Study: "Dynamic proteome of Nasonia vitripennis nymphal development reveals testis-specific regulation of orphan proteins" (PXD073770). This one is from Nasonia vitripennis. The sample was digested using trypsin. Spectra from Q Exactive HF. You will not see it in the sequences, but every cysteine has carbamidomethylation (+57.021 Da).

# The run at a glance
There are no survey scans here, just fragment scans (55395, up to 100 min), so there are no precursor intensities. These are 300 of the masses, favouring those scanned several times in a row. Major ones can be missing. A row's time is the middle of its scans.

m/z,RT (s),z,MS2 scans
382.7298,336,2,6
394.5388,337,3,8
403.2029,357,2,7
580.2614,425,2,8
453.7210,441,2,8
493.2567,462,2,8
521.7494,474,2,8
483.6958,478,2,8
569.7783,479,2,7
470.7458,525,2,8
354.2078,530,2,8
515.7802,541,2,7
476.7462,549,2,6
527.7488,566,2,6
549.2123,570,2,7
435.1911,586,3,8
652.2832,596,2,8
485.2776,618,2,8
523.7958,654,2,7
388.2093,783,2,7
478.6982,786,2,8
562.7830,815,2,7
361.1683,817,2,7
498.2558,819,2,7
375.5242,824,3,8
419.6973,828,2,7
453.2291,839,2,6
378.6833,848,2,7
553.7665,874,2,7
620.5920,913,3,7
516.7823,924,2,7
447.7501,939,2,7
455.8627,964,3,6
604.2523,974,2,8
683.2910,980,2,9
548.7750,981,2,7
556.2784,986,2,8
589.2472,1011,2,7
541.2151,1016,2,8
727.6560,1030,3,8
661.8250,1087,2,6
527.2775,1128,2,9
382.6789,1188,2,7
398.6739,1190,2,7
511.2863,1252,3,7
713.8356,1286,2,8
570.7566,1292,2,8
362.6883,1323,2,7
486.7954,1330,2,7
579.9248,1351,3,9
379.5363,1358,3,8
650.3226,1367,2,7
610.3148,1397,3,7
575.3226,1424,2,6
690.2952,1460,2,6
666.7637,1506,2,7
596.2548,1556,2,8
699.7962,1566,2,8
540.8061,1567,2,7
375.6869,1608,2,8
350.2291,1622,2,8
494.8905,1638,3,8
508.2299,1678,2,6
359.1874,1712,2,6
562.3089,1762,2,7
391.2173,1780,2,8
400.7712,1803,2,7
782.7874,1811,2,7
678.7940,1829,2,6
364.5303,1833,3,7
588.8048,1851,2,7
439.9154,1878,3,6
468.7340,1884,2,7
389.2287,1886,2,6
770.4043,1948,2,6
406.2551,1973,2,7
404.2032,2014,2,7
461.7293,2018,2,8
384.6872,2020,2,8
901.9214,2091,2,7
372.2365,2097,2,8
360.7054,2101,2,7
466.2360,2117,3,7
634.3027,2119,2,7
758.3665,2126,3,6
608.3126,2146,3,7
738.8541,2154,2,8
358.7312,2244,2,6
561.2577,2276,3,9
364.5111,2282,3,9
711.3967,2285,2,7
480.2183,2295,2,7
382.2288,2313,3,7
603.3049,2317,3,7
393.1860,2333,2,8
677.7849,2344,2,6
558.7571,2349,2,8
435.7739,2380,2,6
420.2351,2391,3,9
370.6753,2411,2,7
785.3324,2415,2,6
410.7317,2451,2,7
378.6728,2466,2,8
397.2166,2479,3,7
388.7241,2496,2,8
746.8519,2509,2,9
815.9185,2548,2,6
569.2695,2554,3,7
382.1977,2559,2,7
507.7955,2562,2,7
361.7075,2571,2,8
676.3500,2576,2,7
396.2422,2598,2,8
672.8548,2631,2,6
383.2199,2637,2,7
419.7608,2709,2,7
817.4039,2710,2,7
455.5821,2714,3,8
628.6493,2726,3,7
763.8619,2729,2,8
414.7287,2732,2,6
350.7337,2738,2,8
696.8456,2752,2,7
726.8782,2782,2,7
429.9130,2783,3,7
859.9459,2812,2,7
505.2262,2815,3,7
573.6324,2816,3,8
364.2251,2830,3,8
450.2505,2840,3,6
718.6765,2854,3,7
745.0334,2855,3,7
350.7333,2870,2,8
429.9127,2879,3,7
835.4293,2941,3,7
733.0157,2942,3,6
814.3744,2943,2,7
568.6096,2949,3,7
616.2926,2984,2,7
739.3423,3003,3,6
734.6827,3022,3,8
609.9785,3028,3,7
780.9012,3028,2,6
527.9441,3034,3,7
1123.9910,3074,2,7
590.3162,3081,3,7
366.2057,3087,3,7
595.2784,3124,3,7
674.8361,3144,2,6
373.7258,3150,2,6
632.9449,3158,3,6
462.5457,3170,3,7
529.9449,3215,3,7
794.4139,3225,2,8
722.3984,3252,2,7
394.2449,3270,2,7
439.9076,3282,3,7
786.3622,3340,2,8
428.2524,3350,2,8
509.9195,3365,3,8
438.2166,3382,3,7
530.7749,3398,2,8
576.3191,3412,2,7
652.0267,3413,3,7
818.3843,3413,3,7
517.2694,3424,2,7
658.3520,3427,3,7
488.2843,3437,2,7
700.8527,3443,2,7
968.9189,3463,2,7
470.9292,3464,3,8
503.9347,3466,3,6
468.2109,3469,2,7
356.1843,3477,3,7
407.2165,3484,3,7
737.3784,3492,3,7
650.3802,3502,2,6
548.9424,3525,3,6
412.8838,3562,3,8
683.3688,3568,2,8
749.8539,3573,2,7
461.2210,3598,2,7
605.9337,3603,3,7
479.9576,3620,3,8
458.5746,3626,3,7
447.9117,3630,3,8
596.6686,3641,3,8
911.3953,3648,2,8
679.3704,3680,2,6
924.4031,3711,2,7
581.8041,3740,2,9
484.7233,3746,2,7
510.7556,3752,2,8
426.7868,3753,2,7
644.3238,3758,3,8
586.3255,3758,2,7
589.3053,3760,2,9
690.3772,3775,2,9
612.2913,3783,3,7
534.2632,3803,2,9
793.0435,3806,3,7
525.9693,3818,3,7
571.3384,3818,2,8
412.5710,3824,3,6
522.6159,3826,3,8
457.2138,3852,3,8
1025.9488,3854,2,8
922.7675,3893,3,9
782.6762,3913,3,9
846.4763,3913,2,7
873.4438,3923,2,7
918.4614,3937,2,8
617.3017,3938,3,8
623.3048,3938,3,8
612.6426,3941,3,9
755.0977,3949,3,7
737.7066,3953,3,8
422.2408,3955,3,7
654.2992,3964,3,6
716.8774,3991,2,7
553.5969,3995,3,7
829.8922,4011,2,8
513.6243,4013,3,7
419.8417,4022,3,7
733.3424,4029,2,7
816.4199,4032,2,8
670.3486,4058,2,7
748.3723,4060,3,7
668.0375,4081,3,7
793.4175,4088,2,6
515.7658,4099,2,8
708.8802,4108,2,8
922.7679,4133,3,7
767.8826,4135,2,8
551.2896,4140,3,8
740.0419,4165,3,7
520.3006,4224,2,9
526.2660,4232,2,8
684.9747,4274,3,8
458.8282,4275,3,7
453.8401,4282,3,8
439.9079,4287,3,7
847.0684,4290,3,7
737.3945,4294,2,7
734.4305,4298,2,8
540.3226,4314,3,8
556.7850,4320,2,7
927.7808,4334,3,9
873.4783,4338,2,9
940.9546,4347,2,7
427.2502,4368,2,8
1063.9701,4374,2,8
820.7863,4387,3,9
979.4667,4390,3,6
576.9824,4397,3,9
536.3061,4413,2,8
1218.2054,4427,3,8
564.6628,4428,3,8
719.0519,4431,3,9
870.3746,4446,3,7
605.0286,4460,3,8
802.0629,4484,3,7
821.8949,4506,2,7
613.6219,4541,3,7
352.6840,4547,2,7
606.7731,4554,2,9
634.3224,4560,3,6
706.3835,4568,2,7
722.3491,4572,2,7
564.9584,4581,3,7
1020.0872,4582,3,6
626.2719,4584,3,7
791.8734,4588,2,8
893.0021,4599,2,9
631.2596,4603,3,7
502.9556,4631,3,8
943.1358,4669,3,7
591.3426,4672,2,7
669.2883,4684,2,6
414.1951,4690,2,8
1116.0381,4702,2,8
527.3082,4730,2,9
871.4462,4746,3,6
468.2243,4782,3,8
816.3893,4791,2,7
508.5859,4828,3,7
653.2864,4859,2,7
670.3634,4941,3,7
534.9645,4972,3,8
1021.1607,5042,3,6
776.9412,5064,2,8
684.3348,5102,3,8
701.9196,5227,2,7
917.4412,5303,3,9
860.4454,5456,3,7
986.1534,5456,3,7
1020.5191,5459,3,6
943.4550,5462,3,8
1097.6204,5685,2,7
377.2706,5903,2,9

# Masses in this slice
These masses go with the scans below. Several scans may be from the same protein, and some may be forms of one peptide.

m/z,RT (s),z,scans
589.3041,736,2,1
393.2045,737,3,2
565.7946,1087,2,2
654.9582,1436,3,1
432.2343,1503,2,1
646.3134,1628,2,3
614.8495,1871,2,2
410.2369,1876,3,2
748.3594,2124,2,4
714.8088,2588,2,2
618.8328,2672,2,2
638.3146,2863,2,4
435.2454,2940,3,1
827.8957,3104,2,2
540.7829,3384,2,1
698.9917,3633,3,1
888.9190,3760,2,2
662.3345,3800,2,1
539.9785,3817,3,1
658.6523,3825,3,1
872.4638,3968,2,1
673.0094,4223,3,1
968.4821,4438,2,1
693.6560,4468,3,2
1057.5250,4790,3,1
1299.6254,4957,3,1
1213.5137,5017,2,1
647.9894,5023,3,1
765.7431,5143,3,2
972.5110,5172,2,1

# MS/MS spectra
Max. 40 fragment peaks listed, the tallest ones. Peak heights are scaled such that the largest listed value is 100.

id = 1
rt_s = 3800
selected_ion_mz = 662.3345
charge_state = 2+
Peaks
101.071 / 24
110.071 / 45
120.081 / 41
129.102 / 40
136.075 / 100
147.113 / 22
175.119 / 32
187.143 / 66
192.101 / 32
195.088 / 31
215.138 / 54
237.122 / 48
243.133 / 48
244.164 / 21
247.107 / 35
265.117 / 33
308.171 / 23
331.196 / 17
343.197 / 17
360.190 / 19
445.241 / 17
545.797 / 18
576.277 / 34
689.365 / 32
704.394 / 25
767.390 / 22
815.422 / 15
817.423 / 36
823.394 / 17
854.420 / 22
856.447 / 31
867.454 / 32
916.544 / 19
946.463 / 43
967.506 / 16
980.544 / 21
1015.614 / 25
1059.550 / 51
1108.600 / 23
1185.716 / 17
Fragment annotation: 101.071 [imm. Q], 129.102 [y1-H2O], 136.075 [imm. Y], 147.113 [y1], 187.143 [internal-TL-CO], 215.138 [internal-TL], 237.122 [a2], 243.133 [internal-LE], 244.164 [y2], 247.107 [b2-H2O], 265.117 [b2], 331.196 [y3], 360.190 [b3-H2O], 445.241 [y4], 576.277 [y5], 689.365 [y6], 817.423 [y7], 946.463 [y8], 1059.550 [y9]
What it could be:
- YTLEQIMNSPK (confident, 99%)
Protein: Sterol carrier protein 2 (A0A7M7G887)

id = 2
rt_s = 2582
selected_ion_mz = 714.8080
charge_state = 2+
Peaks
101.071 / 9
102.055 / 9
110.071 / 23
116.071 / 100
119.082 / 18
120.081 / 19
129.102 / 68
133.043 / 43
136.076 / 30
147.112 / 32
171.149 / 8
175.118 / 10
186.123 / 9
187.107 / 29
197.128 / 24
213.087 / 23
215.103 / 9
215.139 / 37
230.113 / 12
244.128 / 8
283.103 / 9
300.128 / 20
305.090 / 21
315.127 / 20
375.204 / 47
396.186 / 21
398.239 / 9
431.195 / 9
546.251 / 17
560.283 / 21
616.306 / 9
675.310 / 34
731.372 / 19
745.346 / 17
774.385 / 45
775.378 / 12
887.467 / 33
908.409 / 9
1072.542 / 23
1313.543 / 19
Fragment annotation: -
What it could be: not identified
A peptide near this m/z would explain some peaks: ELNGQIVDGQPMK (2+), giving 147.112 [y1], 375.204 [y3], 560.283 [y5], 675.310 [y6], 774.385 [y7], 887.467 [y8], 1072.542 [y10]

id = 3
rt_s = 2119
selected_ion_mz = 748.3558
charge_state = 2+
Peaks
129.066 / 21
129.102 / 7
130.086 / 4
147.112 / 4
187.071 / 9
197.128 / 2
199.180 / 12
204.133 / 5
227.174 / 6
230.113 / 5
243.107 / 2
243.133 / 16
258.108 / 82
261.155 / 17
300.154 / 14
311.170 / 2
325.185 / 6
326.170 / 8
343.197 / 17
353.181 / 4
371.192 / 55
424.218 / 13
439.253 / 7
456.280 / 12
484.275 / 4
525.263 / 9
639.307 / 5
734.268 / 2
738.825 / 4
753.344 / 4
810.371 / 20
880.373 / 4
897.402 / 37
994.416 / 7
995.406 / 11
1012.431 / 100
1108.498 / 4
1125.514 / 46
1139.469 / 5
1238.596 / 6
Fragment annotation: 129.066 [b2], 129.102 [y1-H2O], 130.086 [y1-NH3], 147.112 [y1], 187.071 [internal-GE], 199.180 [internal-LI-CO], 204.133 [y2], 227.174 [internal-LI], 230.113 [a3], 243.133 [internal-EL], 258.108 [b3], 261.155 [y3], 300.154 [internal-GEL], 343.197 [a4], 353.181 [b4-H2O], 371.192 [b4], 424.218 [y4], 456.280 [a5], 484.275 [b5], 525.263 [y5], 639.307 [y6], 753.344 [y7], 810.371 [y8], 880.373 [y9-NH3], 897.402 [y9], 994.416 [y10-H2O], 995.406 [y10-NH3], 1012.431 [y10], 1125.514 [y11], 1238.596 [y12]
What it could be:
- AGELIDSGNNTYGGK (confident, 99%)
Protein: Sterol carrier protein 2 (A0A7M7G887)

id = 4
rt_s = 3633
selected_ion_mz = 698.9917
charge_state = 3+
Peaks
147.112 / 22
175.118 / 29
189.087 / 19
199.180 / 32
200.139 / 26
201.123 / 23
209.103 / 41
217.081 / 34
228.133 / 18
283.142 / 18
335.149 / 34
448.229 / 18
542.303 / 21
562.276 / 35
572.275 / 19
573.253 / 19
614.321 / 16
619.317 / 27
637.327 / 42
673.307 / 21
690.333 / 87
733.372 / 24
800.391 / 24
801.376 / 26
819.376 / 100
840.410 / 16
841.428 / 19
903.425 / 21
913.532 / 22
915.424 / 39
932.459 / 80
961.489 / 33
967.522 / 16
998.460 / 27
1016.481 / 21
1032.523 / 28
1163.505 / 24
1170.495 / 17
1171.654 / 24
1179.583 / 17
Fragment annotation: 175.118 [y1], 189.087 [internal-DT-CO], 200.139 [internal-NL-CO], 201.123 [internal-SL], 209.103 [b2], 217.081 [internal-DT], 228.133 [internal-NL], 335.149 [y2], 448.229 [y3], 562.276 [y4], 573.253 [b10-H2O++], 619.317 [b6-H2O], 637.327 [b6], 673.307 [y5-NH3], 690.333 [y5], 800.391 [b7], 819.376 [y6], 915.424 [b8], 932.459 [y7], 998.460 [b9-H2O], 1163.505 [b10]
What it could be:
- AHLDSLYDTM[+15.9949]LEQNLCR (confident, 99%)
Protein: PCI domain-containing protein (A0A7M6UV03)

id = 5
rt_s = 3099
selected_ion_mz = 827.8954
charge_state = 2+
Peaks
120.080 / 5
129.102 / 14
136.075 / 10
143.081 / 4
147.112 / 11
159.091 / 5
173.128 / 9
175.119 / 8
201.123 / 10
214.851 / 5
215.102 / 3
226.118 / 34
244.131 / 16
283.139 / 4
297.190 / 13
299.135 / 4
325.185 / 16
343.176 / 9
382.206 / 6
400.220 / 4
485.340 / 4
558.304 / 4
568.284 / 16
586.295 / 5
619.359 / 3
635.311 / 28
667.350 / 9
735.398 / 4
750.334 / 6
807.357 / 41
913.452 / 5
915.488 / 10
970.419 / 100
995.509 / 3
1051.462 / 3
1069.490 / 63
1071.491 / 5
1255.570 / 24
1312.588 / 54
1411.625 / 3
Fragment annotation: 136.075 [imm. Y], 143.081 [b2], 159.091 [imm. W], 173.128 [internal-TV-CO], 175.119 [y1], 201.123 [internal-TV], 226.118 [b3-H2O], 244.131 [b3], 325.185 [b4-H2O], 343.176 [y3-NH3], 382.206 [b5-H2O], 400.220 [b5], 558.304 [a6], 568.284 [b6-H2O], 586.295 [b6], 635.311 [y6], 667.350 [b7-H2O], 750.334 [y7], 807.357 [y8], 970.419 [y9], 1051.462 [y10-H2O], 1069.490 [y10], 1255.570 [y11], 1312.588 [y12]
What it could be:
- AATVGWVYGDSTSGQR (confident, 99%)
Protein: Sterol carrier protein 2 (A0A7M7G887)

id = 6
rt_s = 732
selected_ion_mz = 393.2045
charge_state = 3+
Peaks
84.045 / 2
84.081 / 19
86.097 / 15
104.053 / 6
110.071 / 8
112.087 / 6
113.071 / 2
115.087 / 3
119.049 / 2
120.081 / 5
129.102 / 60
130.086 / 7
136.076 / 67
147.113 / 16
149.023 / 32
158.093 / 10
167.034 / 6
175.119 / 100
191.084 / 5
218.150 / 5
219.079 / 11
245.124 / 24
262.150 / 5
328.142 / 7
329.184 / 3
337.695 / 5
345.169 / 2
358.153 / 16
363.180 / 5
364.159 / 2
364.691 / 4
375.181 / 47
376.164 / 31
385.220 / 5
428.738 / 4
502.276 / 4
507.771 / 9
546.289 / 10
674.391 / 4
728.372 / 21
Fragment annotation: 84.045 [imm. E-H2O], 84.081 [imm. K-NH3], 110.071 [imm. H], 120.081 [imm. F], 129.102 [y1-H2O], 130.086 [y1-NH3], 136.076 [imm. Y], 147.113 [y1], 218.150 [y2], 364.159 [internal-PEH], 364.691 [y6++], 428.738 [y7++], 502.276 [y4], 507.771 [y9++], 728.372 [y6]
What it could be:
- YGTKPEHFAK (confident, 99%)
Protein: Sterol carrier protein 2 (A0A7M7G887)

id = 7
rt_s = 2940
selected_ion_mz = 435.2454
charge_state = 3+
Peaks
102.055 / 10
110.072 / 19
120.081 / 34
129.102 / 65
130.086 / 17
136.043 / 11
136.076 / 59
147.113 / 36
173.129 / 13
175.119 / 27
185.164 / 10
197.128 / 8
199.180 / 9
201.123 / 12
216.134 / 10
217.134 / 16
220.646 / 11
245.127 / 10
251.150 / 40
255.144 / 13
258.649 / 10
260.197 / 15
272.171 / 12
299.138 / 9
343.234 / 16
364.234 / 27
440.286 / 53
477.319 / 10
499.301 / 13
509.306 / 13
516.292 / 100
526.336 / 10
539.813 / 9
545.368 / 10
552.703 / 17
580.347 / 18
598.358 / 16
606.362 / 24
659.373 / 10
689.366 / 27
Fragment annotation: 102.055 [imm. E], 129.102 [y1-H2O], 130.086 [y1-NH3], 147.113 [y1]
What it could be:
- TDKQKTVINEK (possible, 60%)
- something unlisted (possible, 40%)
Protein: ATPase AAA-type core domain-containing protein (A0A7M7INZ8), if the peptide is right
Further peaks fit a co-eluting peptide: LHIIEVGTPPVK (3+), giving 251.150 [b2], 343.234 [y3], 364.234 [b3], 440.286 [y4], 477.319 [b4], 598.358 [y6], 606.362 [b5]

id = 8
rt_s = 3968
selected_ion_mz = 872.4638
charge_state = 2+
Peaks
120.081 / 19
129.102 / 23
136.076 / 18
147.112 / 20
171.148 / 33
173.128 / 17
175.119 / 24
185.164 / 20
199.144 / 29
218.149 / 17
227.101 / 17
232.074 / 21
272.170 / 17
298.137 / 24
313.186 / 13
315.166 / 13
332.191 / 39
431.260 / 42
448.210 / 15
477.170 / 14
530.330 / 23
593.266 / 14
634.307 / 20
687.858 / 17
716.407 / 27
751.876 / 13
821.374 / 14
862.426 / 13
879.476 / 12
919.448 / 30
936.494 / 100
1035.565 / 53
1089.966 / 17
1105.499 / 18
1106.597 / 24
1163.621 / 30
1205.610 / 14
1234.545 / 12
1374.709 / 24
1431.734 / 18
Fragment annotation: 129.102 [y1-H2O], 136.076 [imm. Y], 147.112 [y1], 171.148 [a2], 199.144 [b2], 218.149 [y2], 313.186 [b3], 315.166 [y3-NH3], 332.191 [y3], 431.260 [y4], 530.330 [y5], 687.858 [y13++], 716.407 [y6], 879.476 [y7], 936.494 [y8], 1035.565 [y9], 1106.597 [y10], 1163.621 [y11], 1374.709 [y13], 1431.734 [y14]
What it could be:
- VVNGPNGAVGYWVVNAK (confident, 99%)
Protein: Sterol carrier protein 2 (A0A7M7G887)

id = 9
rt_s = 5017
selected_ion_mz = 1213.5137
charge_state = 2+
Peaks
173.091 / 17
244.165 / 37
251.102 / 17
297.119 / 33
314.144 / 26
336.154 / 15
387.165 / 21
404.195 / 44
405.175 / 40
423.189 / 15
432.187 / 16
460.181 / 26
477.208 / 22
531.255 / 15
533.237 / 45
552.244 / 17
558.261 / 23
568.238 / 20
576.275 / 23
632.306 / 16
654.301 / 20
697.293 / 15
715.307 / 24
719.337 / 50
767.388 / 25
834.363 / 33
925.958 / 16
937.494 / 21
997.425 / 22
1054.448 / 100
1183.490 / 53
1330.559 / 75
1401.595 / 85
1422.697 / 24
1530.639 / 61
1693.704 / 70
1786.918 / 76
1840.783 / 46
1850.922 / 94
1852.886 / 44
Fragment annotation: 173.091 [b2], 244.165 [y2], 251.102 [internal-YS], 336.154 [b3], 387.165 [y3-NH3], 404.195 [y3], 405.175 [b4-H2O], 423.189 [b4], 533.237 [y4], 568.238 [b5-H2O], 632.306 [y5], 715.307 [b6-H2O], 719.337 [y6], 834.363 [y7], 997.425 [y8], 1054.448 [y9], 1183.490 [y10], 1330.559 [y11], 1401.595 [y12], 1530.639 [y13], 1693.704 [y14], 1840.783 [y15]
What it could be:
- TAYSYFYEAFEGYDSVECPK (confident, 99%)
Protein: PCI domain-containing protein (A0A7M6UV03)

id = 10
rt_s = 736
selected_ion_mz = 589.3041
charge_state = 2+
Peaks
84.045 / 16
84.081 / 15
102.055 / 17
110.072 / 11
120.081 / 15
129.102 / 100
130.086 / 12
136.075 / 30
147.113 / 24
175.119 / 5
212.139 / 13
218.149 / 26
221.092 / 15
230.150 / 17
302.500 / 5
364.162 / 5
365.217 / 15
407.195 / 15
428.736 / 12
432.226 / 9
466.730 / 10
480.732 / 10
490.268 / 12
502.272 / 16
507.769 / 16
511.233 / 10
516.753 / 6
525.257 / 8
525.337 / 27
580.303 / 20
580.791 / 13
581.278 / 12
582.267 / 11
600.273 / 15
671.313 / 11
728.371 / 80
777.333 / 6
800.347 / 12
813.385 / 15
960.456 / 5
Same neutral mass as scan 6, at another charge and at about the same time. Recurring here: that scan's y1, y2, y4, y6, y7++ and y9++.
Fragment annotation: 84.045 [imm. E-H2O], 84.081 [imm. K-NH3], 102.055 [imm. E], 110.072 [imm. H], 120.081 [imm. F], 129.102 [y1-H2O], 130.086 [y1-NH3], 136.075 [imm. Y], 147.113 [y1], 212.139 [internal-TK-H2O], 218.149 [y2], 221.092 [b2], 230.150 [internal-TK], 364.162 [internal-PEH], 365.217 [y3], 407.195 [b7++], 428.736 [y7++], 432.226 [b4-H2O], 480.732 [b8++], 502.272 [y4], 507.769 [y9++], 511.233 [internal-PEHF], 580.303 [precursor-H2O++], 580.791 [precursor-NH3++], 582.267 [internal-PEHFA], 728.371 [y6], 813.385 [b7], 960.456 [b8]
What it could be:
- YGTKPEHFAK (confident, 99%)
Protein: Sterol carrier protein 2 (A0A7M7G887)
Further peaks fit a co-eluting peptide: GREEQAEADGTEEGER (3+), giving 175.119 [y1], 600.273 [b5], 671.313 [b6], 777.333 [y7], 800.347 [b7]

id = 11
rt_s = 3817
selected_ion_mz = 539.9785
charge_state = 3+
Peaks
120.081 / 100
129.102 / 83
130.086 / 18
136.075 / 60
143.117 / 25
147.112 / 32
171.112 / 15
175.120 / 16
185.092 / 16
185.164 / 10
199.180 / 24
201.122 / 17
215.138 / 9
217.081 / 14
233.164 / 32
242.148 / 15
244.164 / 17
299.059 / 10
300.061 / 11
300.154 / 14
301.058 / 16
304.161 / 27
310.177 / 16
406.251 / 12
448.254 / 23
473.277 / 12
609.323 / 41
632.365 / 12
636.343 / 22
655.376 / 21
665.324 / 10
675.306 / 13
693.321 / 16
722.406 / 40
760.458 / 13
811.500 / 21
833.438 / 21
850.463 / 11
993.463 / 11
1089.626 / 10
Fragment annotation: 129.102 [y1-H2O], 130.086 [y1-NH3], 136.075 [imm. Y], 147.112 [y1], 300.154 [internal-LGE], 310.177 [y2], 473.277 [y8-H2O++], 609.323 [y5], 655.376 [b6], 722.406 [y6], 833.438 [y7-NH3], 850.463 [y7]
What it could be:
- VKEQGILQLGELYK (probable, 90%)
Protein: PCI domain-containing protein (A0A7M6UV03)

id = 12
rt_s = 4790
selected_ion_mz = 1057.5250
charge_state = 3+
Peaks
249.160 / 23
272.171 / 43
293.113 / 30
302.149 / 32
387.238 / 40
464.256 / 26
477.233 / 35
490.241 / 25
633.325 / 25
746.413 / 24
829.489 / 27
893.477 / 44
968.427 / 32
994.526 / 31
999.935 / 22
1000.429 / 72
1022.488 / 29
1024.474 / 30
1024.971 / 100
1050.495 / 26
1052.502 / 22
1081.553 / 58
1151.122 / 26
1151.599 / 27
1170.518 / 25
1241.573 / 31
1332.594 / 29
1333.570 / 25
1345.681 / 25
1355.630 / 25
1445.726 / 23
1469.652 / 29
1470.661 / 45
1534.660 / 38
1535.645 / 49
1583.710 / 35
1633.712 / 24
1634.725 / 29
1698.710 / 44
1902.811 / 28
Fragment annotation: 464.256 [y4], 477.233 [b4], 633.325 [b6], 746.413 [b7], 893.477 [y9], 994.526 [y10], 1050.495 [b10], 1081.553 [y11], 1241.573 [y12], 1355.630 [y13], 1469.652 [y14], 1470.661 [y14 13C], 1583.710 [y15]
What it could be:
- ALYEVGLSGCPIINVNNNCSTGSTALM[+15.9949]VAK picked at isotope +1 (probable, 85%)
- something unlisted (unlikely, 15%)
Protein: Sterol carrier protein 2 (A0A7M7G887)

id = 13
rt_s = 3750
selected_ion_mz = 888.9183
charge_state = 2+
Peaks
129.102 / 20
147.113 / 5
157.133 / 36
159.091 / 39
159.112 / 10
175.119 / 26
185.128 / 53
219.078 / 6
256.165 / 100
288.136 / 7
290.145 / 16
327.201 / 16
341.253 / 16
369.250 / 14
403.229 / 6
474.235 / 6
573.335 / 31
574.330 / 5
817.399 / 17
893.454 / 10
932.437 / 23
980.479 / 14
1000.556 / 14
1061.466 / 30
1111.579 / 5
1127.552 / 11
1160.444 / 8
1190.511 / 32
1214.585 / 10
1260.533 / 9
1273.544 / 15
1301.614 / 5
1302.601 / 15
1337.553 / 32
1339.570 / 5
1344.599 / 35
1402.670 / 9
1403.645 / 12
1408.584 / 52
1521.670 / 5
Fragment annotation: 157.133 [a2], 175.119 [y1], 185.128 [b2], 219.078 [internal-AM[+15.9949]], 256.165 [b3], 290.145 [y2], 341.253 [a4], 369.250 [b4], 403.229 [y3], 573.335 [y5], 817.399 [y7], 932.437 [y8], 1061.466 [y9], 1190.511 [y10], 1273.544 [y11-CH4SO], 1337.553 [y11], 1408.584 [y12], 1521.670 [y13]
What it could be:
- ALAIAM[+15.9949]EEDEDGLIDR (confident, 99%)
Protein: Sterol carrier protein 2 (A0A7M7G887)

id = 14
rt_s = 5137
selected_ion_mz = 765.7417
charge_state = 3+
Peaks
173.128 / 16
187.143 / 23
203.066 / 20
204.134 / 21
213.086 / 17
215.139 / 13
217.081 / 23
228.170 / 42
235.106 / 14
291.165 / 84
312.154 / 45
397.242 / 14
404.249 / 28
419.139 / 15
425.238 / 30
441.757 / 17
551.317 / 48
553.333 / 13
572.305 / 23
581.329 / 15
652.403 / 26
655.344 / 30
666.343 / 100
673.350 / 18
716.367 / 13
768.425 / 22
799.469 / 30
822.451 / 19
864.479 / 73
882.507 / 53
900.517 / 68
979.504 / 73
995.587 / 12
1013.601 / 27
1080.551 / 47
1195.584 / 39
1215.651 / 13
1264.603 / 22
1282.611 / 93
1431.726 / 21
Fragment annotation: 187.143 [internal-TI-CO], 203.066 [internal-SD], 204.134 [y2], 213.086 [internal-PD], 215.139 [internal-TI], 217.081 [internal-DT], 228.170 [b2], 291.165 [y3], 312.154 [internal-PDV], 404.249 [y4], 419.139 [internal-SDTD], 425.238 [internal-PDVI], 441.757 [b8-H2O++], 551.317 [y5], 572.305 [internal-PDVIF], 652.403 [b6], 666.343 [y6], 673.350 [internal-PDVIFT], 716.367 [b13++], 799.469 [b7], 864.479 [y8], 882.507 [b8-H2O], 900.517 [b8], 979.504 [y9], 995.587 [b9-H2O], 1013.601 [b9], 1080.551 [y10], 1195.584 [y11], 1215.651 [b11], 1264.603 [y12-H2O], 1282.611 [y12], 1431.726 [b13]
What it could be:
- VKPDVIFTISDTDVVDFISGK (confident, 98%)
Protein: Sterol carrier protein 2 (A0A7M7G887)

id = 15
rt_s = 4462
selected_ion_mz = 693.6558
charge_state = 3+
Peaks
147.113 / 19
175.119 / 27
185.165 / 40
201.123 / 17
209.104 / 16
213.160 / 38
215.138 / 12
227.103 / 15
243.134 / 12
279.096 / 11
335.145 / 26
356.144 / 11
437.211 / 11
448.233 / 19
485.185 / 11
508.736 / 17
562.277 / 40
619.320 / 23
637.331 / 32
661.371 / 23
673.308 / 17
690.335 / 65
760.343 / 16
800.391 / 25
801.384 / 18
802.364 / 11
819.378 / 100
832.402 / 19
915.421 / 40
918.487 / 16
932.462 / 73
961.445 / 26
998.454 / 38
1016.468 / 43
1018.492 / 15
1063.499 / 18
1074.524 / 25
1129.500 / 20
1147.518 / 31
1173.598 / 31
Against scan 4, the neutral mass is about 16.01 Da lighter. The peaks in common include scan 4's b7, b8, y1, y3, y4, y5, y6 and y7. Shifted by that mass: scan 4's b10 to 1147.518.
Fragment annotation: 175.119 [y1], 201.123 [internal-SL], 209.104 [b2], 215.138 [internal-LE-CO], 243.134 [internal-LE], 279.096 [internal-YD], 437.211 [b4], 448.233 [y3], 508.736 [b9++], 562.277 [y4], 619.320 [b6-H2O], 637.331 [b6], 673.308 [y5-NH3], 690.335 [y5], 800.391 [b7], 819.378 [y6], 915.421 [b8], 932.462 [y7], 998.454 [b9-H2O], 1016.468 [b9], 1063.499 [y8], 1129.500 [b10-H2O], 1147.518 [b10]
What it could be:
- AHLDSLYDTMLEQNLCR (probable, 90%)
Protein: PCI domain-containing protein (A0A7M6UV03)

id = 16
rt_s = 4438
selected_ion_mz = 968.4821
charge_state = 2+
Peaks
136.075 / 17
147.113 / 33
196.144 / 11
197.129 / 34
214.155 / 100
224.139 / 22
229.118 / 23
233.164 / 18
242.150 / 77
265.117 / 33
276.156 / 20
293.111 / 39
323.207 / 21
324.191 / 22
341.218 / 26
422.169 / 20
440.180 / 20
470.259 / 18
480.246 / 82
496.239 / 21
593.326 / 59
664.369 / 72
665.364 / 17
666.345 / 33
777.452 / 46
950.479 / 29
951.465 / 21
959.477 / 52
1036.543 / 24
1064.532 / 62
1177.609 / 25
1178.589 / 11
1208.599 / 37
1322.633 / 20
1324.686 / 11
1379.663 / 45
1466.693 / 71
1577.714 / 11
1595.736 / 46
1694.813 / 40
Fragment annotation: 147.113 [y1], 214.155 [a2], 224.139 [b2-H2O], 229.118 [internal-VE], 242.150 [b2], 276.156 [y2], 323.207 [b3-H2O], 324.191 [b3-NH3], 341.218 [b3], 470.259 [b4], 480.246 [y4], 593.326 [y5], 664.369 [y6], 777.452 [y7], 959.477 [precursor-H2O++], 1036.543 [y9], 1208.599 [y11], 1322.633 [y12], 1379.663 [y13], 1466.693 [y14], 1577.714 [y15-H2O], 1595.736 [y15], 1694.813 [y16]
What it could be:
- QIVESGNGDCVLALGFEK (confident, 99%)
Protein: Sterol carrier protein 2 (A0A7M7G887)

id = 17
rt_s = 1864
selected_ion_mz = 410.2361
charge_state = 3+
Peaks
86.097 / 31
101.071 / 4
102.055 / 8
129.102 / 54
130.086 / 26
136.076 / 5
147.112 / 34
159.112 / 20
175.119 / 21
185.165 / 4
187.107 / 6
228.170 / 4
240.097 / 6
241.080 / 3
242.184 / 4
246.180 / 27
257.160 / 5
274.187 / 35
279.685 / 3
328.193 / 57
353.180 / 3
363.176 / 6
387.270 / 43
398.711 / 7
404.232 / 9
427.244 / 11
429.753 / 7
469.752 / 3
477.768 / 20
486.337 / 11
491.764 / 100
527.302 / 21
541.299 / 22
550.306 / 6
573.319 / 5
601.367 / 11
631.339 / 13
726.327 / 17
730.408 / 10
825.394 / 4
Fragment annotation: 86.097 [imm. L/I], 101.071 [a1], 102.055 [imm. E], 175.119 [y1], 240.097 [b2-H2O], 241.080 [b2-NH3], 257.160 [y2-NH3], 274.187 [y2], 353.180 [b3-H2O], 363.176 [b6-H2O++], 387.270 [y3], 404.232 [precursor-H2O+++], 429.753 [y7++], 486.337 [y4], 601.367 [y5], 726.327 [b6-NH3], 730.408 [y6], 825.394 [b7-NH3]
What it could be:
- QELKEDVIVR (confident, 99%)
Protein: PCI domain-containing protein (A0A7M6UV03)

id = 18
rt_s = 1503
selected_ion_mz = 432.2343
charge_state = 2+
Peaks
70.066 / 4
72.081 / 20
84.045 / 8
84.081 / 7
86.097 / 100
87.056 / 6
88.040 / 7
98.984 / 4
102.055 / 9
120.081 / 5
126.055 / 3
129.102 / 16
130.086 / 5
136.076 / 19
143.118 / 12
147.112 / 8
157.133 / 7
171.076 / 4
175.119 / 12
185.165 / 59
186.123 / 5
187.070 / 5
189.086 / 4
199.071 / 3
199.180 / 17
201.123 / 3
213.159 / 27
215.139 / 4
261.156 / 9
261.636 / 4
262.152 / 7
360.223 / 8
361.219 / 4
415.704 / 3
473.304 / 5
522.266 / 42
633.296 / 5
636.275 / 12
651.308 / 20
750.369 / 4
Fragment annotation: 70.066 [imm. P], 72.081 [imm. V], 84.045 [imm. E-H2O], 86.097 [imm. L/I], 102.055 [imm. E], 136.076 [imm. Y], 175.119 [y1], 185.165 [a2], 213.159 [b2], 261.636 [y4++], 262.152 [y2], 522.266 [y4], 633.296 [y5-H2O], 651.308 [y5], 750.369 [y6]
What it could be:
- IVEPYSR (confident, 98%)
Protein: PCI domain-containing protein (A0A7M6UV03)

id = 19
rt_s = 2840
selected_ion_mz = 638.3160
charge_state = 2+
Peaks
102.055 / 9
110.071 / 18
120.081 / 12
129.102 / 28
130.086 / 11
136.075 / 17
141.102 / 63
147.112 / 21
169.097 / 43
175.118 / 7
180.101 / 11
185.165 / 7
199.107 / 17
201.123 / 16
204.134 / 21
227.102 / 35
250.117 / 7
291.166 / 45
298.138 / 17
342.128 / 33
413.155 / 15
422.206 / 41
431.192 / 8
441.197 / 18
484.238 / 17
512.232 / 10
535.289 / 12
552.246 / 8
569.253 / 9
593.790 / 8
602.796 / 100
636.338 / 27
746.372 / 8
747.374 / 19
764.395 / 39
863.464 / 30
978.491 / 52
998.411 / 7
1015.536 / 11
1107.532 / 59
Fragment annotation: 102.055 [imm. E], 129.102 [y1-H2O], 130.086 [y1-NH3], 141.102 [a2], 147.112 [y1], 169.097 [b2], 199.107 [internal-PE-CO], 204.134 [y2], 227.102 [internal-PE], 291.166 [y3], 298.138 [b3], 342.128 [internal-PED], 422.206 [y4], 441.197 [internal-PEDV], 484.238 [a5], 512.232 [b5], 535.289 [y5], 569.253 [internal-PEDVQ], 593.790 [y11-H2O++], 602.796 [y11++], 636.338 [y6], 747.374 [y7-NH3], 764.395 [y7], 863.464 [y8], 978.491 [y9], 1107.532 [y10]
What it could be:
- APEDVQTIMSGK (confident, 99%)
Protein: PCI domain-containing protein (A0A7M6UV03)

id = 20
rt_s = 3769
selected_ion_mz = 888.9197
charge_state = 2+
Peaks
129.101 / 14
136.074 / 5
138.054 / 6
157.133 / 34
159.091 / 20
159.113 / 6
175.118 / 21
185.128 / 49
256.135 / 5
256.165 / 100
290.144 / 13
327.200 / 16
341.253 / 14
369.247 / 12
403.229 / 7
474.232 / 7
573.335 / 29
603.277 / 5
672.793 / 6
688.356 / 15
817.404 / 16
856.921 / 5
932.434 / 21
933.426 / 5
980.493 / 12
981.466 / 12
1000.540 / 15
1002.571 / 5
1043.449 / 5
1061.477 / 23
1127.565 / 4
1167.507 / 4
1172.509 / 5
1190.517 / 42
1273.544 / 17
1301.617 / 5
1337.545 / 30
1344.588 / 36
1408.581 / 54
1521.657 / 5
Same precursor as scan 13 and at about the same time. Recurring here: that scan's y5, y7, y8, y9, y10, y11, y12 and y13.
Fragment annotation: 157.133 [a2], 175.118 [y1], 185.128 [b2], 256.165 [b3], 290.144 [y2], 341.253 [a4], 369.247 [b4], 403.229 [y3], 573.335 [y5], 688.356 [y6], 817.404 [y7], 856.921 [precursor-CH4SO++], 932.434 [y8], 1043.449 [y9-H2O], 1061.477 [y9], 1172.509 [y10-H2O], 1190.517 [y10], 1273.544 [y11-CH4SO], 1337.545 [y11], 1344.588 [y12-CH4SO], 1408.581 [y12], 1521.657 [y13]
What it could be:
- ALAIAM[+15.9949]EEDEDGLIDR (confident, 99%)
Protein: Sterol carrier protein 2 (A0A7M7G887)

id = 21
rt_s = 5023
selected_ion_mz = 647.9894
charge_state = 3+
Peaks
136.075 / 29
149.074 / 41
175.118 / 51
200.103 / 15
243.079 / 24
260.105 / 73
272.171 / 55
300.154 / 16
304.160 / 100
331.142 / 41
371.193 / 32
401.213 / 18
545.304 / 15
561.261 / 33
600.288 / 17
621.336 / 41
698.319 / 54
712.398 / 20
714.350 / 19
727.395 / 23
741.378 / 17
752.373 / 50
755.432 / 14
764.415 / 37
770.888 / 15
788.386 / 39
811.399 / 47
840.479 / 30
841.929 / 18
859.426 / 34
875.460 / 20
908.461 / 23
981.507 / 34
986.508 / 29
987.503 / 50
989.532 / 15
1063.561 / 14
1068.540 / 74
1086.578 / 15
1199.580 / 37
Fragment annotation: 175.118 [y1], 200.103 [internal-QA], 243.079 [b2-NH3], 260.105 [b2], 300.154 [internal-ALD], 304.160 [y2], 331.142 [b3], 371.193 [internal-AALD], 561.261 [y5], 600.288 [y11++], 698.319 [y6], 714.350 [y13++], 770.888 [y14++], 811.399 [y7], 841.929 [y16++], 981.507 [y9], 1068.540 [y10], 1199.580 [y11]
What it could be:
- MQAALDLMSGILHAADER (confident, 99%)
Protein: PCI domain-containing protein (A0A7M6UV03)

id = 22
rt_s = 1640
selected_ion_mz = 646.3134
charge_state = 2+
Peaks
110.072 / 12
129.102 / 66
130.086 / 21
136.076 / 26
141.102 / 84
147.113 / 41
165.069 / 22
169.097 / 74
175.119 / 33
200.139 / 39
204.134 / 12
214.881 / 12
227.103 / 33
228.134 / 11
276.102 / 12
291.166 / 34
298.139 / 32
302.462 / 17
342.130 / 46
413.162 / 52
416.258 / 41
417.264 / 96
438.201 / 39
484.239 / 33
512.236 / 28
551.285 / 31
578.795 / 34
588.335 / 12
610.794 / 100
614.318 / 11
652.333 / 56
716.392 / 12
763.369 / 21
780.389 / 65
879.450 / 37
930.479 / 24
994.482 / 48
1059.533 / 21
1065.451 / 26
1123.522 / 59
Compared with scan 19, the neutral mass is about 15.99 Da heavier. Shared peaks include scan 19's b2, b3, b5, y1, y2 and y3. Shifted by that mass: that scan's y4 to 438.201, y5 to 551.285, y6 to 652.333, y7 to 780.389, y9 to 994.482.
Fragment annotation: 129.102 [y1-H2O], 130.086 [y1-NH3], 141.102 [a2], 147.113 [y1], 169.097 [b2], 200.139 [internal-VQ-CO], 204.134 [y2], 227.103 [internal-PE], 228.134 [internal-VQ], 291.166 [y3], 298.139 [b3], 342.130 [internal-PED], 413.162 [b4], 438.201 [y4], 484.239 [a5], 512.236 [b5], 551.285 [y5], 578.795 [y11-CH4SO++], 588.335 [y6-CH4SO], 610.794 [y11++], 614.318 [precursor-CH4SO++], 652.333 [y6], 716.392 [y7-CH4SO], 763.369 [y7-NH3], 780.389 [y7], 994.482 [y9], 1059.533 [y10-CH4SO], 1123.522 [y10]
What it could be:
- APEDVQTIM[+15.9949]SGK (confident, 99%)
Protein: PCI domain-containing protein (A0A7M6UV03)

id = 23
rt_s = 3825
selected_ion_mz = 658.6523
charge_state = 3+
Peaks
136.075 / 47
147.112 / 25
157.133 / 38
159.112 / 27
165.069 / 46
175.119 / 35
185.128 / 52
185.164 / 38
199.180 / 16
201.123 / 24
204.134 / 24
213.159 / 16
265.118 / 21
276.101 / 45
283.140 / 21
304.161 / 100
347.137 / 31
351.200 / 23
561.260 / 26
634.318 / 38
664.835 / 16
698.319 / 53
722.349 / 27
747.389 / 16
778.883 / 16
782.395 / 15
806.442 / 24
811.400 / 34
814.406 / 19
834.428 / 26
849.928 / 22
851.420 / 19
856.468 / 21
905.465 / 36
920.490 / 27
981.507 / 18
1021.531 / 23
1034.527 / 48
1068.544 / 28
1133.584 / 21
Against scan 21, the neutral mass is about 31.99 Da heavier. Recurring here: scan 21's y1, y2, y5, y6, y7, y9 and y10.
Fragment annotation: 175.119 [y1], 276.101 [b2], 283.140 [b3-CH4SO], 304.161 [y2], 347.137 [b3], 561.260 [y5], 664.835 [y12++], 698.319 [y6], 722.349 [y13++], 778.883 [y14++], 811.400 [y7], 814.406 [y15++], 849.928 [y16++], 981.507 [y9], 1068.544 [y10]
What it could be:
- M[+15.9949]QAALDLM[+15.9949]SGILHAADER (confident, 99%)
Protein: PCI domain-containing protein (A0A7M6UV03)

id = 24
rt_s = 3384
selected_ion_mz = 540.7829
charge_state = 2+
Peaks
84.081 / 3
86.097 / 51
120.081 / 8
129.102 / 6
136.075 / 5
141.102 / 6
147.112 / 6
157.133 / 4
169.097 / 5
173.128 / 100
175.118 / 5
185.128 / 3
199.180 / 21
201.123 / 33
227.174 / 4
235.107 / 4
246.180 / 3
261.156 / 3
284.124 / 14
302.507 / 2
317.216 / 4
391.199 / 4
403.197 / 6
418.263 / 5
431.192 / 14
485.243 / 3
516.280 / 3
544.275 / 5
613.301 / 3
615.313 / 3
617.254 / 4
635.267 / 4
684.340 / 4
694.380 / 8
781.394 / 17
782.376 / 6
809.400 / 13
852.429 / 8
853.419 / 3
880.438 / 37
Fragment annotation: 84.081 [imm. K-NH3], 86.097 [imm. L/I], 120.081 [imm. F], 129.102 [y1-H2O], 147.112 [y1], 157.133 [internal-LA-CO], 173.128 [a2], 185.128 [internal-LA], 201.123 [b2], 246.180 [y2], 317.216 [y3], 418.263 [y4], 694.380 [y6], 809.400 [y7], 880.438 [y8]
What it could be:
- SLADFETAVK (confident, 99%)
Protein: PCI domain-containing protein (A0A7M6UV03)
Further peaks fit a co-eluting peptide: LIPADFIAPAQSHNK (3+), giving 227.174 [b2], 261.156 [y2], 485.243 [y4], 613.301 [y5], 684.340 [y6], 781.394 [y7], 852.429 [y8]

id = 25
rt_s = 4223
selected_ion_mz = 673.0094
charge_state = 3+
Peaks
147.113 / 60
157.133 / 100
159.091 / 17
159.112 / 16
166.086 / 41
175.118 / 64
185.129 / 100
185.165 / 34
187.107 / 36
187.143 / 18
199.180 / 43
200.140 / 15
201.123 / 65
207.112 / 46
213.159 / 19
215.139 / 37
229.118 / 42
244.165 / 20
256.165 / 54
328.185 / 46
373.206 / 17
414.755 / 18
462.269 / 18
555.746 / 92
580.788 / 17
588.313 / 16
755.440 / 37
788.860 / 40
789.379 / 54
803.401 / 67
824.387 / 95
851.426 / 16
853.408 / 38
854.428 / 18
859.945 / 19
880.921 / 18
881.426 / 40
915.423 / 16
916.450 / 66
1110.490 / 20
Fragment annotation: 157.133 [a2], 175.118 [y1], 185.129 [b2], 256.165 [b3], 414.755 [y7++], 788.860 [y13++], 824.387 [y14++], 880.921 [y15++], 881.426 [y15++ 13C], 916.450 [y16++]
What it could be:
- ALAIAMEEDEDGLIDRVR picked at isotope +1 (probable, 90%)
Protein: Sterol carrier protein 2 (A0A7M7G887)

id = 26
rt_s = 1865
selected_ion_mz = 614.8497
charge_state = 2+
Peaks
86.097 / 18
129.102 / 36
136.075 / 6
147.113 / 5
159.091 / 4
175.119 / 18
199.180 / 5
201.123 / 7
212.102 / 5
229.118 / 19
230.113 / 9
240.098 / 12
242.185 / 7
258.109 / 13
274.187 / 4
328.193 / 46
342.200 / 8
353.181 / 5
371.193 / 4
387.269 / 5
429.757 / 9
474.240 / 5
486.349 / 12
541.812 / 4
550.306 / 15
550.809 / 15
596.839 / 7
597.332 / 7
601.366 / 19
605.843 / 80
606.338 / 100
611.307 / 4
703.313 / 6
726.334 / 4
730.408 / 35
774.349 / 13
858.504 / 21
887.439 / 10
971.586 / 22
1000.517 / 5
Same neutral mass as scan 17, in a different charge state and at about the same time. Shared peaks include that scan's y1, y2, y3, y5, y6 and y7++.
Fragment annotation: 86.097 [imm. L/I], 175.119 [y1], 230.113 [a2], 240.098 [b2-H2O], 242.185 [internal-LK], 258.109 [b2], 274.187 [y2], 353.181 [b3-H2O], 371.193 [b3], 387.269 [y3], 429.757 [y7++], 541.812 [y9-H2O++], 601.366 [y5], 605.843 [precursor-H2O++], 606.338 [precursor-NH3++], 611.307 [b5-NH3], 726.334 [b6-NH3], 730.408 [y6], 858.504 [y7], 971.586 [y8]
What it could be:
- QELKEDVIVR (confident, 99%)
Protein: PCI domain-containing protein (A0A7M6UV03)
Further peaks fit a co-eluting peptide: VEIIANDQGNR (2+), giving 229.118 [b2], 342.200 [b3], 474.240 [y4], 703.313 [y6], 774.349 [y7], 1000.517 [y9]

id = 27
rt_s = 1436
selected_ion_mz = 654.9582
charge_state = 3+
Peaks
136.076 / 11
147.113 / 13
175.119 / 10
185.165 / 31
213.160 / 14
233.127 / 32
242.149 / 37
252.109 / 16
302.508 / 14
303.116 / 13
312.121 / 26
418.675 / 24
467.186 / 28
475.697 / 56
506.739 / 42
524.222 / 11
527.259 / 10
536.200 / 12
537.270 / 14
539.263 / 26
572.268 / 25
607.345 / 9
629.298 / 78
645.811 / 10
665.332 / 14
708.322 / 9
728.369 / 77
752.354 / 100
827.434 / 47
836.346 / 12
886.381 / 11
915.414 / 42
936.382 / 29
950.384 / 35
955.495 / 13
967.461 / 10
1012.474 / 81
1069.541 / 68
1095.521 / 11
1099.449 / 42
Fragment annotation: 136.076 [imm. Y], 147.113 [y1], 252.109 [b2], 303.116 [b5-H2O++], 312.121 [b5++], 418.675 [b7++], 467.186 [b8-NH3++], 475.697 [b8++], 506.739 [y8++], 524.222 [b9++], 536.200 [b4], 537.270 [y4], 665.332 [y5], 752.354 [y6], 836.346 [b7], 915.414 [y7], 950.384 [b8], 1012.474 [y8]
What it could be:
- NHM[+15.9949]HSVNNPYSQFQDK picked at isotope +1 (confident, 98%)
Protein: Sterol carrier protein 2 (A0A7M7G887)

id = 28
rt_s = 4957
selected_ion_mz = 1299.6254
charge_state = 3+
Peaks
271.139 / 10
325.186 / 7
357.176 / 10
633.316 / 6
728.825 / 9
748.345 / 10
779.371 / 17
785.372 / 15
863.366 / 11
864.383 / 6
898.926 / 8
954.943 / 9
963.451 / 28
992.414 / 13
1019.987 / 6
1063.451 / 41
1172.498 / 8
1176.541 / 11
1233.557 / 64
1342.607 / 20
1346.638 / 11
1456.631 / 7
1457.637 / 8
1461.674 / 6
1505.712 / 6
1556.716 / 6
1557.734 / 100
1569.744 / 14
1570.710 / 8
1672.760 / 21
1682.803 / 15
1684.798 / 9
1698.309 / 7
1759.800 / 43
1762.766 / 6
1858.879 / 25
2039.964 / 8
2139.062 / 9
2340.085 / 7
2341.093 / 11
Fragment annotation: 271.139 [b3], 325.186 [internal-PNI], 357.176 [internal-LNE], 633.316 [y5], 728.825 [b14++], 748.345 [y6], 779.371 [y14++], 785.372 [b15++], 863.366 [y7], 898.926 [b17++], 954.943 [b18-NH3++], 963.451 [b18++], 992.414 [y8], 1019.987 [b19++], 1063.451 [y9], 1172.498 [b11], 1176.541 [y10], 1233.557 [y11], 1342.607 [b13], 1346.638 [y12], 1456.631 [b14], 1457.637 [b14 13C], 1557.734 [y14], 1569.744 [b15], 1672.760 [y15], 1682.803 [b16], 1759.800 [y16], 1858.879 [y17], 2340.085 [b22], 2341.093 [b22 13C]
What it could be:
- AQAVSM[+15.9949]TNHSEGINLLNEIVSDPNIGIAEDDEESIR (confident, 99%)
Protein: PCI domain-containing protein (A0A7M6UV03)

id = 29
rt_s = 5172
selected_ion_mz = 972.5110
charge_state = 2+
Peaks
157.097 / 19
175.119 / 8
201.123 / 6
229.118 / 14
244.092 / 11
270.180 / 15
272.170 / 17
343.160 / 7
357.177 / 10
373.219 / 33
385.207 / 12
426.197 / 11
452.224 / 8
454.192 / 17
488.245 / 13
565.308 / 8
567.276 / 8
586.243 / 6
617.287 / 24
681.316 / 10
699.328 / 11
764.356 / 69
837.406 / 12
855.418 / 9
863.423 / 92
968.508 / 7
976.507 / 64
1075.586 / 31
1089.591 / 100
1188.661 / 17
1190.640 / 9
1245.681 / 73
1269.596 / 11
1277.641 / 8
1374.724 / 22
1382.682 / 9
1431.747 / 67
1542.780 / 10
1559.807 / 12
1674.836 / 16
Fragment annotation: 157.097 [b2], 175.119 [y1], 201.123 [internal-LD-CO], 229.118 [internal-LD], 244.092 [internal-DQ], 270.180 [b3], 272.170 [y2], 343.160 [internal-GEGV], 357.177 [internal-LDQ], 373.219 [y3], 385.207 [b4], 488.245 [y4], 617.287 [y5], 681.316 [b7-H2O], 699.328 [b7], 764.356 [y6], 837.406 [b9-H2O], 855.418 [b9], 863.423 [y7], 968.508 [b10], 976.507 [y8], 1089.591 [y9], 1188.661 [y10], 1245.681 [y11], 1374.724 [y12], 1431.747 [y13], 1542.780 [y14-NH3], 1559.807 [y14], 1674.836 [y15]
What it could be:
- GVLDQGEGVLIVFEDTPR (confident, 99%)
Protein: PCI domain-containing protein (A0A7M6UV03)

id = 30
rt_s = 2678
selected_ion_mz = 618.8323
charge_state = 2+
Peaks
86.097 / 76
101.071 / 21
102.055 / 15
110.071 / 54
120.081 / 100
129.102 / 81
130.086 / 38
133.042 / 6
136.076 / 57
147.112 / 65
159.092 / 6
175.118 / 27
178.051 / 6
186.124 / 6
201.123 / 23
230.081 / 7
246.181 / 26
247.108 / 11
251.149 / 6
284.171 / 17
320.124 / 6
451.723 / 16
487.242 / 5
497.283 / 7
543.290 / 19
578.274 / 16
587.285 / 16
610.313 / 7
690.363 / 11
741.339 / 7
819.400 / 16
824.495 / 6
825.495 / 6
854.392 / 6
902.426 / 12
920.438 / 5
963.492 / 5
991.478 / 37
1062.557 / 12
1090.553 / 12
Fragment annotation: 86.097 [imm. L/I], 102.055 [imm. E], 120.081 [imm. F], 129.102 [y1-H2O], 130.086 [y1-NH3], 147.112 [y1], 201.123 [internal-SL], 246.181 [y2], 451.723 [b8-H2O++], 487.242 [b9-H2O++], 543.290 [b5], 610.313 [precursor-NH3++], 690.363 [b6], 819.400 [b7], 902.426 [b8-H2O], 920.438 [b8], 963.492 [a9], 991.478 [b9], 1062.557 [y10-H2O], 1090.553 [b10]
What it could be:
- RSLADFETAVK (confident, 99%)
Protein: PCI domain-containing protein (A0A7M6UV03)

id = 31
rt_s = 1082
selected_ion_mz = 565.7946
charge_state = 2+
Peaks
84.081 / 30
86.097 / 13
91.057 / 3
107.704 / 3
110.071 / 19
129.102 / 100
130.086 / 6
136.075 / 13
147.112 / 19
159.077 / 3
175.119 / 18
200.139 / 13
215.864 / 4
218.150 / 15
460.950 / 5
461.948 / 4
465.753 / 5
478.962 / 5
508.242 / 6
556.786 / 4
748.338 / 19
Fragment annotation: 84.081 [imm. K-NH3], 129.102 [y1-H2O], 130.086 [y1-NH3], 147.112 [y1], 200.139 [b2], 218.150 [y2], 556.786 [precursor-H2O++]
What it could be:
- KAFPDQPEAK (likely, 80%)
- something unlisted (unlikely, 20%)
Protein: FAD synthase (A0A7M7GDP7), if the peptide is right

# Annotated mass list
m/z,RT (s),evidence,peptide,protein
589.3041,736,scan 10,YGTKPEHFAK,Sterol carrier protein 2 (A0A7M7G887)
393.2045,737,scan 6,YGTKPEHFAK,Sterol carrier protein 2 (A0A7M7G887)
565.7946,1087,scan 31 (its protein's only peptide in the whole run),KAFPDQPEAK (uncertain),"FAD synthase (A0A7M7GDP7), if the peptide is right (rests on one peptide)"
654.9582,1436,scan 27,NHM[+15.9949]HSVNNPYSQFQDK picked at isotope +1,Sterol carrier protein 2 (A0A7M7G887)
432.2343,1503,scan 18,IVEPYSR,PCI domain-containing protein (A0A7M6UV03)
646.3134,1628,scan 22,APEDVQTIM[+15.9949]SGK,PCI domain-containing protein (A0A7M6UV03)
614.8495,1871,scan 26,QELKEDVIVR,PCI domain-containing protein (A0A7M6UV03)
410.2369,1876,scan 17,QELKEDVIVR,PCI domain-containing protein (A0A7M6UV03)
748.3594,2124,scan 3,AGELIDSGNNTYGGK,Sterol carrier protein 2 (A0A7M7G887)
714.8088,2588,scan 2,unknown,-
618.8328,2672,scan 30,RSLADFETAVK,PCI domain-containing protein (A0A7M6UV03)
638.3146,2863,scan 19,APEDVQTIMSGK,PCI domain-containing protein (A0A7M6UV03)
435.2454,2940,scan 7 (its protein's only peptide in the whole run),TDKQKTVINEK (uncertain),"ATPase AAA-type core domain-containing protein (A0A7M7INZ8), if the peptide is right (rests on one peptide)"
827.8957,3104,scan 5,AATVGWVYGDSTSGQR,Sterol carrier protein 2 (A0A7M7G887)
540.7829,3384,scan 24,SLADFETAVK,PCI domain-containing protein (A0A7M6UV03)
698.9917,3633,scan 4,AHLDSLYDTM[+15.9949]LEQNLCR,PCI domain-containing protein (A0A7M6UV03)
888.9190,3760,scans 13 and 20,ALAIAM[+15.9949]EEDEDGLIDR,Sterol carrier protein 2 (A0A7M7G887)
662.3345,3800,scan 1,YTLEQIMNSPK,Sterol carrier protein 2 (A0A7M7G887)
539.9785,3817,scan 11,VKEQGILQLGELYK,PCI domain-containing protein (A0A7M6UV03)
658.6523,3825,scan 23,M[+15.9949]QAALDLM[+15.9949]SGILHAADER,PCI domain-containing protein (A0A7M6UV03)
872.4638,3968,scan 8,VVNGPNGAVGYWVVNAK,Sterol carrier protein 2 (A0A7M7G887)
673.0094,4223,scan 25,ALAIAMEEDEDGLIDRVR picked at isotope +1,Sterol carrier protein 2 (A0A7M7G887)
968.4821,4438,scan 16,QIVESGNGDCVLALGFEK,Sterol carrier protein 2 (A0A7M7G887)
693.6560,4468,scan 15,AHLDSLYDTMLEQNLCR,PCI domain-containing protein (A0A7M6UV03)
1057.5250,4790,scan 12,ALYEVGLSGCPIINVNNNCSTGSTALM[+15.9949]VAK picked at isotope +1,Sterol carrier protein 2 (A0A7M7G887)
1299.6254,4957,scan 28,AQAVSM[+15.9949]TNHSEGINLLNEIVSDPNIGIAEDDEESIR,PCI domain-containing protein (A0A7M6UV03)
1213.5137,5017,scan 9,TAYSYFYEAFEGYDSVECPK,PCI domain-containing protein (A0A7M6UV03)
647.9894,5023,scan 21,MQAALDLMSGILHAADER,PCI domain-containing protein (A0A7M6UV03)
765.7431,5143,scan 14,VKPDVIFTISDTDVVDFISGK,Sterol carrier protein 2 (A0A7M7G887)
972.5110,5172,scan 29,GVLDQGEGVLIVFEDTPR,PCI domain-containing protein (A0A7M6UV03)

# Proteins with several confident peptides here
- Scans 1, 3, 5, 6, 8, 10, 12, 13, 14, 16, 20, 25 and 27: 11 peptides of Sterol carrier protein 2 (A0A7M7G887). These scans cover residues 52-115, 166-175, 180-206, 319-333, 434-451, 458-474 and 486-506 of its 548 residues.
- Scans 4, 9, 11, 15, 17, 18, 19, 21, 22, 23, 24, 26, 28, 29 and 30: 11 peptides of PCI domain-containing protein (A0A7M6UV03). These scans cover residues 10-59, 207-224, 228-247, 264-275, 298-308, 312-345 and 377-394 of its 423 residues.